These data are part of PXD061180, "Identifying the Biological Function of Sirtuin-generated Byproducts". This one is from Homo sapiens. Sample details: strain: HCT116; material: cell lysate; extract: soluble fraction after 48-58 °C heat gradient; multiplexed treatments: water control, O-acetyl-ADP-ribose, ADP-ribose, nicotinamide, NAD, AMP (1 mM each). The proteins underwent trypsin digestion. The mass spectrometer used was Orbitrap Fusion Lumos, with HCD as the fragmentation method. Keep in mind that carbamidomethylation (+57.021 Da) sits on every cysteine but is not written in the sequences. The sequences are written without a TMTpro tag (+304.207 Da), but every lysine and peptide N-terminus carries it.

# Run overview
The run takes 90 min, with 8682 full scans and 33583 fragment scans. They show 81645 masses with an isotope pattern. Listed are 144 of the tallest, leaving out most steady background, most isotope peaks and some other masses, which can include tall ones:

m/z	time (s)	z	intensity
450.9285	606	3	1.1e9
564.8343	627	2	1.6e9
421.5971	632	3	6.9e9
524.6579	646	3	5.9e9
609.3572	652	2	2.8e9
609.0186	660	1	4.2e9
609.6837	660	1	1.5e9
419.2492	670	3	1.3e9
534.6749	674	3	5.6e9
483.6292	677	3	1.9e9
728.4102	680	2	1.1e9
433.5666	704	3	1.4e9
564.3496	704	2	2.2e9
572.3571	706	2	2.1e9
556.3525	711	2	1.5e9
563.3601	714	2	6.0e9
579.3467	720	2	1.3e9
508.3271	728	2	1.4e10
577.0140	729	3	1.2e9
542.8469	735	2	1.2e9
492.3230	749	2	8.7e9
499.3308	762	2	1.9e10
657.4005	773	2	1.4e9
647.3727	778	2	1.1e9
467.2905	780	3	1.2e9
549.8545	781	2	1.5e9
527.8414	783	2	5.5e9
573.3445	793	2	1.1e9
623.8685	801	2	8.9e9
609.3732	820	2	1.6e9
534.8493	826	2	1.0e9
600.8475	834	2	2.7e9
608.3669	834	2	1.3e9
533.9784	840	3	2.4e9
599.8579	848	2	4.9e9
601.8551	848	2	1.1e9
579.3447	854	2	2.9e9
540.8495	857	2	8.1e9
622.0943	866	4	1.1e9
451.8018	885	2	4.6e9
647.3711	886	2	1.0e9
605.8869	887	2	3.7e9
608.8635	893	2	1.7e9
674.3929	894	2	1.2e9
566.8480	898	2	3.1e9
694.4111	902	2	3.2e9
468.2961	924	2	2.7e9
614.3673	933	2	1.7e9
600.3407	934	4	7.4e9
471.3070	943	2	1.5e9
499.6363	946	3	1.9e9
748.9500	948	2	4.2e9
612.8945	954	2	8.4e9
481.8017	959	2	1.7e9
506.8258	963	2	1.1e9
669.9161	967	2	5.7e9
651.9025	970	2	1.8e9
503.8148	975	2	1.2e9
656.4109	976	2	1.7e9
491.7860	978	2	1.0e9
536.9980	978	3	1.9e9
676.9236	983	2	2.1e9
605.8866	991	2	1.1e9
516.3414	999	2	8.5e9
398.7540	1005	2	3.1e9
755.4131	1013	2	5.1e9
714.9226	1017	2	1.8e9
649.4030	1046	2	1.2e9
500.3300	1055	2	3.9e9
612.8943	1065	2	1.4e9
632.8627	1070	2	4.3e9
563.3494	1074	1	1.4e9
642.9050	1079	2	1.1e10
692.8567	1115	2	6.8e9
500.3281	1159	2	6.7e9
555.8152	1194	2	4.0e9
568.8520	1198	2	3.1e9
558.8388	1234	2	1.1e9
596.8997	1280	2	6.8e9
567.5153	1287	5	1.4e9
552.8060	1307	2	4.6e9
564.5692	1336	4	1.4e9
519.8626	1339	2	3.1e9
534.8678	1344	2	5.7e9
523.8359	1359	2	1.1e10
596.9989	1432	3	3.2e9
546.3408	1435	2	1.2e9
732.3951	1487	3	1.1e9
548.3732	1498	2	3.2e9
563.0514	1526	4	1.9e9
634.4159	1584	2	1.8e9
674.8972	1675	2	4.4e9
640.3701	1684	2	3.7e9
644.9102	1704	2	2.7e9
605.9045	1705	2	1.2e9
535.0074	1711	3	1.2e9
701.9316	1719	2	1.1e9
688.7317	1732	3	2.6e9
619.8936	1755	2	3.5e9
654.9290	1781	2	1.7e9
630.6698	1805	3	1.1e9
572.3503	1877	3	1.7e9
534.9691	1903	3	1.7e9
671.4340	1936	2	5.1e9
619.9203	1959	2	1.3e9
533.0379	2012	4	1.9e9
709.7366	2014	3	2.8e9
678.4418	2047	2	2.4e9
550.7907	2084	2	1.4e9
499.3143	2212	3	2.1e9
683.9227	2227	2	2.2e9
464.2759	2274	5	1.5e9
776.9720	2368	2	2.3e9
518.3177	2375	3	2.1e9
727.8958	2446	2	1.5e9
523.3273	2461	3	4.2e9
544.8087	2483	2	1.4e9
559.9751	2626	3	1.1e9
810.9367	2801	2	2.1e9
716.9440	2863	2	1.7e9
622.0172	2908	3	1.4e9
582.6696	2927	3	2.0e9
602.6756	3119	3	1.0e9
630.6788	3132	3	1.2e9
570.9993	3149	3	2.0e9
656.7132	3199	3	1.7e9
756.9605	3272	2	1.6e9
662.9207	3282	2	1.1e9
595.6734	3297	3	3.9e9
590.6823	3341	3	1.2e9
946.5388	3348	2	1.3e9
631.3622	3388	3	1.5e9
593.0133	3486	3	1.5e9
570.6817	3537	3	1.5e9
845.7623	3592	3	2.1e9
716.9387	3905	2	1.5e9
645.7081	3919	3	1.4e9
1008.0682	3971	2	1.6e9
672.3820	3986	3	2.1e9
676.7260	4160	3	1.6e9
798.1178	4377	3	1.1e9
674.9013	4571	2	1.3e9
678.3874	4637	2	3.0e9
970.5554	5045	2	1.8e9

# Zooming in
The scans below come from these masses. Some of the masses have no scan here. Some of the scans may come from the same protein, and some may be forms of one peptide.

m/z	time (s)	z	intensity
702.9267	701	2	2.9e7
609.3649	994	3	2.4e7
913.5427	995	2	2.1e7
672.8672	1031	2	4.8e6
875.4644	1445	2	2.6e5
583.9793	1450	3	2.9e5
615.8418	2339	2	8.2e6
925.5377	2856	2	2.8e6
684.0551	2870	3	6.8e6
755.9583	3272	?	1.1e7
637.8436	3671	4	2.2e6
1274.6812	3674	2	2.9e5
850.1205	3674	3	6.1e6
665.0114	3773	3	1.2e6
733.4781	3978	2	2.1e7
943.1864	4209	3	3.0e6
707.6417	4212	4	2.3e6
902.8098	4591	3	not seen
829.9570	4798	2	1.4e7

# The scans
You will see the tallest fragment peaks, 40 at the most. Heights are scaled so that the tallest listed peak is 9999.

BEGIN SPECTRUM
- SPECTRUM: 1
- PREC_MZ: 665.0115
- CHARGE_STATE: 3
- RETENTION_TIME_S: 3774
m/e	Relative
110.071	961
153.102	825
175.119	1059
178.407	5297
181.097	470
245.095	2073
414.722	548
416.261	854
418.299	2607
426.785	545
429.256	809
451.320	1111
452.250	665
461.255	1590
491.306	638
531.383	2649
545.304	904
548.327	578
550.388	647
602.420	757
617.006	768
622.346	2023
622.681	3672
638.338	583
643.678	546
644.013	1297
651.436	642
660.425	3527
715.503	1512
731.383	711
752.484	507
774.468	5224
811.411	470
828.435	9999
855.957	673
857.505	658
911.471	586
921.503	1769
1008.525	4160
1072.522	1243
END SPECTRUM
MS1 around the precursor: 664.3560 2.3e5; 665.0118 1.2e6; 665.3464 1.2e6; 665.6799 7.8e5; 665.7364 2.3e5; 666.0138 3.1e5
Possible identities:
#1 LLENM(ox)PM(ox)PWEQIR (almost certain)
Source protein: Pre-mRNA-processing-splicing factor 8 (PRPF8, Q6P2Q9)
Peak labels: 175.119 is y1; 416.261 is y3; 545.304 is y4; 731.383 is y5; 828.435 is y6; 414.722 is y6^2+; 1072.522 is y8; 418.299 is b1; 531.383 is b2; 660.425 is b3; 774.468 is b4; 921.503 is b5; 811.411 is y6-NH3; 911.471 is y7-CH4SO; 1008.525 is y8-CH4SO; 857.505 is b5-CH4SO; 643.678 is precursor-CH4SO^3+; 245.095 is internal-M(ox)P

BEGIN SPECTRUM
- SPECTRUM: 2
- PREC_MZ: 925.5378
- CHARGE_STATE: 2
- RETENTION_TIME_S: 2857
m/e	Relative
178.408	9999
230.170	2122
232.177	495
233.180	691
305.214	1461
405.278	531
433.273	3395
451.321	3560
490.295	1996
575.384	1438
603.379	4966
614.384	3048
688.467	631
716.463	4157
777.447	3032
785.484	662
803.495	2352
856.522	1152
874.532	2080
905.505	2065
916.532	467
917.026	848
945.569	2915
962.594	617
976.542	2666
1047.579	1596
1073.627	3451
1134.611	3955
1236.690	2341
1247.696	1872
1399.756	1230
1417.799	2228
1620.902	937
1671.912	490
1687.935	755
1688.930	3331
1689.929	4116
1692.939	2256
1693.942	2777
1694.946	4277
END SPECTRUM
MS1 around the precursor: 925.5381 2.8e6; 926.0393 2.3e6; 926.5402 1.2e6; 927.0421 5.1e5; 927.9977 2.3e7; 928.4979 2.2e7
Possible identities:
#1 QGLISAAQYYK (almost certain)
Source protein: E3 ubiquitin-protein ligase ZNF598 (ZNF598, Q86UK7)
Peak labels: 451.321 is y1; 614.384 is y2; 777.447 is y3; 905.505 is y4; 976.542 is y5; 1047.579 is y6; 1134.611 is y7; 1247.696 is y8; 1417.799 is y10; 433.273 is b1; 490.295 is b2; 603.379 is b3; 716.463 is b4; 803.495 is b5; 874.532 is b6; 945.569 is b7; 1073.627 is b8; 1236.690 is b9; 1399.756 is b10; 785.484 is b5-H2O; 856.522 is b6-H2O; 405.278 is a1; 575.384 is a3; 688.467 is a4; 916.532 is precursor-H2O^2+; 917.026 is precursor-NH3^2+; 305.214 is cleaved tag

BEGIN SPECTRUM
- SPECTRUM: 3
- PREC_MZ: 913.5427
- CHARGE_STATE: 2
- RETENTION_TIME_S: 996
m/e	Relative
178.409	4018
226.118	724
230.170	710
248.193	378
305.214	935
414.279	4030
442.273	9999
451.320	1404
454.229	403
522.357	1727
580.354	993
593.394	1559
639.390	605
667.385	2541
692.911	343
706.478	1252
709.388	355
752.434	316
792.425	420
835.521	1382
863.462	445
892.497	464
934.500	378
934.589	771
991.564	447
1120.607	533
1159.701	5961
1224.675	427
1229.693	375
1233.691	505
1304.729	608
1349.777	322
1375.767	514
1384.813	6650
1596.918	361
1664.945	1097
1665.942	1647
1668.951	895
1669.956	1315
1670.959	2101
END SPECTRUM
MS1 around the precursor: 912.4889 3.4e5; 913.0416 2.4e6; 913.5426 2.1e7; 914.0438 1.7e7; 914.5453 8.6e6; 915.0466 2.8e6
Possible identities:
#1 HPQPGAVELAAK (almost certain)
Source protein: Multifunctional protein CAD (CAD, P27708)
Peak labels: 451.320 is y1; 522.357 is y2; 593.394 is y3; 706.478 is y4; 835.521 is y5; 934.589 is y6; 1159.701 is y9; 580.354 is y9^2+; 1384.813 is y11; 692.911 is y11^2+; 442.273 is b1; 667.385 is b3; 892.497 is b6; 991.564 is b7; 1120.607 is b8; 1233.691 is b9; 1304.729 is b10; 1375.767 is b11; 414.279 is a1; 639.390 is a3; 226.118 is internal-PQ; 454.229 is internal-PGAVE; 305.214 is cleaved tag

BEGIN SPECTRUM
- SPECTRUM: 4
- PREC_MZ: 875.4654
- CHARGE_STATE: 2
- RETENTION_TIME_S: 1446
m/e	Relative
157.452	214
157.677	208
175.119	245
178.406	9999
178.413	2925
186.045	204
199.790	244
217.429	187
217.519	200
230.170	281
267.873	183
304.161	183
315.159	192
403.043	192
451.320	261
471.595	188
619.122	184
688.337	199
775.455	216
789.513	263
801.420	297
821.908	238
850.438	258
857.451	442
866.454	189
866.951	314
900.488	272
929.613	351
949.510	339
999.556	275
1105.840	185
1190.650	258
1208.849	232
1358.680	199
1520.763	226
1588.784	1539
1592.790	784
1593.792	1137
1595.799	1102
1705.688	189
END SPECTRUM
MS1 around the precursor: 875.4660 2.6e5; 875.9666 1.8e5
Possible identities:
#1 SCAQVVLQAANER (highly likely)
Source protein: Fascin (FSCN1, Q16658)
Peak labels: 175.119 is y1; 304.161 is y2; 688.337 is y6; 801.420 is y7; 900.488 is y8; 999.556 is y9; 1358.680 is y12; 850.438 is b5; 949.510 is b6; 1190.650 is b8; 866.454 is precursor-H2O^2+; 866.951 is precursor-NH3^2+

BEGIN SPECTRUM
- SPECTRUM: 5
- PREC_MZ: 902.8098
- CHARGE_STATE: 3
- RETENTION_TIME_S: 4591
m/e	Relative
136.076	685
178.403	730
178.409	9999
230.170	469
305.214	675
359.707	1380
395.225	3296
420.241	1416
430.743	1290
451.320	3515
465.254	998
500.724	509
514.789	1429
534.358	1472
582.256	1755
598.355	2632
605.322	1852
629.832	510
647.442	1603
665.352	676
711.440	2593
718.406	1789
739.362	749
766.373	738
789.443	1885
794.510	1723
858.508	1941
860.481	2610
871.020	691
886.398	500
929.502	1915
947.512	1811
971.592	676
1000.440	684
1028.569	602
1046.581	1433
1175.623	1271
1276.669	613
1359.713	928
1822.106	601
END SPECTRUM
Possible identities:
#1 N(deam)GQLAASVETAGDSELFLM(ox)K (almost certain)
Source protein: Fascin (FSCN1, Q16658)
Peak labels: 451.320 is y1; 598.355 is y2; 711.440 is y3; 858.508 is y4; 971.592 is y5; 1359.713 is y9; 420.241 is b1; 605.322 is b3; 718.406 is b4; 789.443 is b5; 860.481 is b6; 947.512 is b7; 1046.581 is b8; 1175.623 is b9; 1276.669 is b10; 534.358 is y2-CH4SO; 647.442 is y3-CH4SO; 794.510 is y4-CH4SO; 929.502 is b7-H2O; 1028.569 is b8-H2O; 305.214 is cleaved tag

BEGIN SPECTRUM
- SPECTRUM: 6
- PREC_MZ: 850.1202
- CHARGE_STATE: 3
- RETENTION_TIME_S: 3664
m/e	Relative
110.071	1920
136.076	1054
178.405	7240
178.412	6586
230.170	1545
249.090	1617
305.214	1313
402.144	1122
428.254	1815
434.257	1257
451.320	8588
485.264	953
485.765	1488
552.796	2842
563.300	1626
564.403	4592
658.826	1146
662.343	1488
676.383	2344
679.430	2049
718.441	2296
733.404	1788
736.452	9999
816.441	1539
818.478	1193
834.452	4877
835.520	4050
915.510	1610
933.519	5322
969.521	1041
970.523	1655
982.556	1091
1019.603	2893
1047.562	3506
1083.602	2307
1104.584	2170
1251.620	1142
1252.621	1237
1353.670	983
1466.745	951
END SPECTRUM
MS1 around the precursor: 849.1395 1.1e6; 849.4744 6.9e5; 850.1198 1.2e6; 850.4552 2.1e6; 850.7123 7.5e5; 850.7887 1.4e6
Possible identities:
#1 EELGTVNGM(ox)TITM(ox)VGDLK (almost certain)
Source protein: Multifunctional protein CAD (CAD, P27708)
Peak labels: 451.320 is y1; 564.403 is y2; 679.430 is y3; 736.452 is y4; 835.520 is y5; 982.556 is y6; 1083.602 is y7; 434.257 is b1; 563.300 is b2; 676.383 is b3; 733.404 is b4; 834.452 is b5; 933.519 is b6; 1047.562 is b7; 1104.584 is b8; 1251.620 is b9; 718.441 is y4-H2O; 1019.603 is y7-CH4SO; 816.441 is b5-H2O; 915.510 is b6-H2O; 249.090 is internal-M(ox)T; 305.214 is cleaved tag; 1252.621 is b9 isotope

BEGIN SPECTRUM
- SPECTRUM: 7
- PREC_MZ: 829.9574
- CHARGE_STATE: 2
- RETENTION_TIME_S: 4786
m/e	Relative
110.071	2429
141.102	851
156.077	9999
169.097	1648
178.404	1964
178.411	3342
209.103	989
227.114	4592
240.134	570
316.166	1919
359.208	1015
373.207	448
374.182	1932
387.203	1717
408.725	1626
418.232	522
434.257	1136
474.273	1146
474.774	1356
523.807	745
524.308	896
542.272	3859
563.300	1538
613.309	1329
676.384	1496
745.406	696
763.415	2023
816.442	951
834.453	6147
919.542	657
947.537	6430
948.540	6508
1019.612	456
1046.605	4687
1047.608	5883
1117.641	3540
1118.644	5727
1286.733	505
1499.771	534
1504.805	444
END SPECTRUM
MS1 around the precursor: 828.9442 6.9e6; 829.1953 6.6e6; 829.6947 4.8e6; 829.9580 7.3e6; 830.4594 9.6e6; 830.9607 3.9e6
Possible identities:
#1 EELSALVAPAFAH (almost certain)
Source protein: Multifunctional protein CAD (CAD, P27708)
Peak labels: 156.077 is y1; 227.114 is y2; 374.182 is y3; 542.272 is y5; 613.309 is y6; 434.257 is b1; 563.300 is b2; 676.384 is b3; 763.415 is b4; 834.453 is b5; 947.537 is b6; 1046.605 is b7; 1117.641 is b8; 209.103 is y2-H2O; 745.406 is b4-H2O; 816.442 is b5-H2O; 919.542 is a6; 141.102 is internal-AP-CO; 169.097 is internal-AP; 240.134 is internal-APA; 316.166 is internal-PAF; 387.203 is internal-APAF; 110.071 is Imm-H; 948.540 is b6 isotope; 1047.608 is b7 isotope

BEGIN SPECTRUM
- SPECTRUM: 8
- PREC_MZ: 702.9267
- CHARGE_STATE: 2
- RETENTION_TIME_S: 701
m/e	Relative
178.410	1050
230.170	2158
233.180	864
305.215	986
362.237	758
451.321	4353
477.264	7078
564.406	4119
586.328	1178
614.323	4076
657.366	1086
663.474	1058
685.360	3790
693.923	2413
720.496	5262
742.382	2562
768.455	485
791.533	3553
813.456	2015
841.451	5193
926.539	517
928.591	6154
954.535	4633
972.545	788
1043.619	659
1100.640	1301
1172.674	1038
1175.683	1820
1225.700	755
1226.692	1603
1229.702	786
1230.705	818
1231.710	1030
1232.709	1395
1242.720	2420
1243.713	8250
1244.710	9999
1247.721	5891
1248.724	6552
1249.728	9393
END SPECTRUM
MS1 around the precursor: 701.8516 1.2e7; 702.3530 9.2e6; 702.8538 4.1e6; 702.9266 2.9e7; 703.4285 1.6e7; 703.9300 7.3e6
Possible identities:
#1 GDHAGVLK (almost certain)
Source protein: Fascin (FSCN1, Q16658)
Peak labels: 451.321 is y1; 564.406 is y2; 663.474 is y3; 720.496 is y4; 791.533 is y5; 928.591 is y6; 1043.619 is y7; 362.237 is b1; 477.264 is b2; 614.323 is b3; 685.360 is b4; 742.382 is b5; 841.451 is b6; 954.535 is b7; 586.328 is a3; 657.366 is a4; 813.456 is a6; 926.539 is a7; 693.923 is precursor-H2O^2+; 305.215 is cleaved tag

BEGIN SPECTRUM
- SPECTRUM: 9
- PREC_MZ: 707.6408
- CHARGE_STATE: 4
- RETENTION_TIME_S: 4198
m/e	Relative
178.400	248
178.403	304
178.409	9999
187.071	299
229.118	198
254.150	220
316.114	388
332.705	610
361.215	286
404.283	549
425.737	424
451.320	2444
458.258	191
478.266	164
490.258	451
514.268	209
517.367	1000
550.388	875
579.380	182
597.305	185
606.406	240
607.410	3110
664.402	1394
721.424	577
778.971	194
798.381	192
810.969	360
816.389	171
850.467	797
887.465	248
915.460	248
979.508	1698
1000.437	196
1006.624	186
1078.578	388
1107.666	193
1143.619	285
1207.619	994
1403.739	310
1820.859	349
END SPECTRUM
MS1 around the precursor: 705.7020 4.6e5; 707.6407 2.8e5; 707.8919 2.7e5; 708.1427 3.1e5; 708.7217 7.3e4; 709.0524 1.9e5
Possible identities:
#1 VIM(ox)GEEVEPVGLM(ox)TGSGVVGVK (almost certain)
Source protein: Multifunctional protein CAD (CAD, P27708)
Peak labels: 451.320 is y1; 550.388 is y2; 607.410 is y3; 1006.624 is y8; 1107.666 is y9; 810.969 is y14^2+; 404.283 is b1; 517.367 is b2; 664.402 is b3; 721.424 is b4; 850.467 is b5; 979.508 is b6; 1078.578 is b7; 1207.619 is b8; 1403.739 is b10; 778.971 is y14-CH4SO^2+; 1143.619 is b8-CH4SO; 187.071 is internal-GE; 229.118 is internal-EV; 254.150 is internal-PVG; 316.114 is internal-GEE; 514.268 is internal-PVGLM(ox)

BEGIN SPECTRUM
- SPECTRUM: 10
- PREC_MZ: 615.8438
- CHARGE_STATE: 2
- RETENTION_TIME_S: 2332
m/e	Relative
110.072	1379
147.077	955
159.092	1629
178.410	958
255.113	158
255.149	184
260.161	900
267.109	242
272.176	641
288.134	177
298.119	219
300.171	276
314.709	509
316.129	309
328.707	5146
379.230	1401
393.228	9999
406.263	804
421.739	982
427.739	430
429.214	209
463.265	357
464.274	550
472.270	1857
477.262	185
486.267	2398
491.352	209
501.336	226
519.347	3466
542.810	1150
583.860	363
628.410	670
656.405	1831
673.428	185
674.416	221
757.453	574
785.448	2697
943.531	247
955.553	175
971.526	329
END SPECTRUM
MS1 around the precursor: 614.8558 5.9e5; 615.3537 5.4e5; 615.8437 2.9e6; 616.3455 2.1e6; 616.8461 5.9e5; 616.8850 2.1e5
Possible identities:
#1 TLHEWLQ (almost certain)
Source protein: Multifunctional protein CAD (CAD, P27708)
Peak labels: 147.077 is y1; 260.161 is y2; 406.263 is b1; 519.347 is b2; 656.405 is b3; 785.448 is b4; 393.228 is b4^2+; 971.526 is b5; 486.267 is b5^2+; 542.810 is b6^2+; 429.214 is y3-NH3; 501.336 is b2-H2O; 477.262 is b5-H2O^2+; 491.352 is a2; 628.410 is a3; 757.453 is a4; 943.531 is a5; 267.109 is internal-HE; 272.176 is internal-WL-CO; 288.134 is internal-EW-CO; 298.119 is internal-EW-H2O; 300.171 is internal-WL; 316.129 is internal-EW; 110.072 is Imm-H; 159.092 is Imm-W

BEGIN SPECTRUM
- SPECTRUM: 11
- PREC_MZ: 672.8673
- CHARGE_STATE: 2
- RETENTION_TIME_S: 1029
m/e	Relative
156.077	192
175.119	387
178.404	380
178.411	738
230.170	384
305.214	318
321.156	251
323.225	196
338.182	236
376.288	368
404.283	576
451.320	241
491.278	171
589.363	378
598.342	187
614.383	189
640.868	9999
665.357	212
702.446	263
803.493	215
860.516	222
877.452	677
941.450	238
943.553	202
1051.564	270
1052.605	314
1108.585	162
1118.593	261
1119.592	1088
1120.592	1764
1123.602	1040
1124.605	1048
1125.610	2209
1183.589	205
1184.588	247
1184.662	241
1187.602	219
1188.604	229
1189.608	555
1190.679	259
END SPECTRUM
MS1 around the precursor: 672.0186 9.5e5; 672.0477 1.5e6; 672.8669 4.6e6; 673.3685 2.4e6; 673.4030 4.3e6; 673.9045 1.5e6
Possible identities:
#1 VGQLTGM(ox)YR (highly likely)
Source protein: Pre-mRNA-processing-splicing factor 8 (PRPF8, Q6P2Q9)
Peak labels: 175.119 is y1; 338.182 is y2; 941.450 is y8; 404.283 is b1; 589.363 is b3; 702.446 is b4; 803.493 is b5; 860.516 is b6; 321.156 is y2-NH3; 877.452 is y8-CH4SO; 943.553 is b7-CH4SO; 376.288 is a1; 640.868 is precursor-CH4SO^2+; 305.214 is cleaved tag

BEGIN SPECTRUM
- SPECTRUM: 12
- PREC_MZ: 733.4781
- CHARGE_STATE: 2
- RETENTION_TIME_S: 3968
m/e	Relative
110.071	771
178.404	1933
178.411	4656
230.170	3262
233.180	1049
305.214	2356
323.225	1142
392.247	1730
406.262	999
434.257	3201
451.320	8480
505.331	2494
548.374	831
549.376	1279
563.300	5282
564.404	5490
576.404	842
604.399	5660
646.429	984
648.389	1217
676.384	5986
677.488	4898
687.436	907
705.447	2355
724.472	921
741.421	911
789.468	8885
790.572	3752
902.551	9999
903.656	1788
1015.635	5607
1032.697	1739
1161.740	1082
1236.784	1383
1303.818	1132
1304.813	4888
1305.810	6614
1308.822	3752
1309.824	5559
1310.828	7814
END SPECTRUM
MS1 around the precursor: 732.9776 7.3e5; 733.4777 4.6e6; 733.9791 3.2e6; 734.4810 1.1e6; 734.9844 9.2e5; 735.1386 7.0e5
Possible identities:
#1 EEILLIK (more likely than not)
#2 EELLLLK (less likely)
Source protein: Multifunctional protein CAD (CAD, P27708) (or a close relative)
Peak labels for the first candidate: 451.320 is y1; 564.404 is y2; 677.488 is y3; 790.572 is y4; 903.656 is y5; 1032.697 is y6; 434.257 is b1; 563.300 is b2; 676.384 is b3; 789.468 is b4; 902.551 is b5; 1015.635 is b6; 406.262 is a1; 648.389 is a3; 724.472 is precursor-H2O^2+; 305.214 is cleaved tag

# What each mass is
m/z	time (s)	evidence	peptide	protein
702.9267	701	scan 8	GDHAGVLK	FSCN1
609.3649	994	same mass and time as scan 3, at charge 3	HPQPGAVELAAK	CAD
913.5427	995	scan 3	HPQPGAVELAAK	CAD
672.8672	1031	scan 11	VGQLTGM(ox)YR	PRPF8
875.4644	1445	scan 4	SCAQVVLQAANER	FSCN1
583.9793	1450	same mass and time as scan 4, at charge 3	SCAQVVLQAANER	FSCN1
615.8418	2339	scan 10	TLHEWLQ	CAD
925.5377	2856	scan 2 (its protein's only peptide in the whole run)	QGLISAAQYYK	ZNF598 (rests on one peptide)
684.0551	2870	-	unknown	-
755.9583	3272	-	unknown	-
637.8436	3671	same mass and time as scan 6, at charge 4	EELGTVNGM(ox)TITM(ox)VGDLK	CAD
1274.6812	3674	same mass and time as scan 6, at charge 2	EELGTVNGM(ox)TITM(ox)VGDLK	CAD
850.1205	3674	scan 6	EELGTVNGM(ox)TITM(ox)VGDLK	CAD
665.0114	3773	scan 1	LLENM(ox)PM(ox)PWEQIR	PRPF8
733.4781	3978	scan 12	EEILLIK (I or L uncertain)	CAD (or a close relative)
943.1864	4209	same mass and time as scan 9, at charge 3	VIM(ox)GEEVEPVGLM(ox)TGSGVVGVK	CAD
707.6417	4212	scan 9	VIM(ox)GEEVEPVGLM(ox)TGSGVVGVK	CAD
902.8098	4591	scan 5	N(deam)GQLAASVETAGDSELFLM(ox)K	FSCN1
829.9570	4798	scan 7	EELSALVAPAFAH	CAD

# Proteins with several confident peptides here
- Scans 1 and 11: 2 peptides of Pre-mRNA-processing-splicing factor 8 (PRPF8, Q6P2Q9). These scans cover residues 102-114 and 585-593 of its 2335 residues.
- Scans 3, 6, 7, 9, 10 and 12: 6 peptides of Multifunctional protein CAD (CAD, P27708). These scans cover residues 103-109, 572-584, 1241-1262, 1619-1625, 2025-2036 and 2065-2082 of its 2225 residues. 1 of the peptides could also come from a close relative.
- Scans 4, 5 and 8: 3 peptides of Fascin (FSCN1, Q16658). These scans cover residues 259-271, 360-379 and 472-479 of its 493 residues.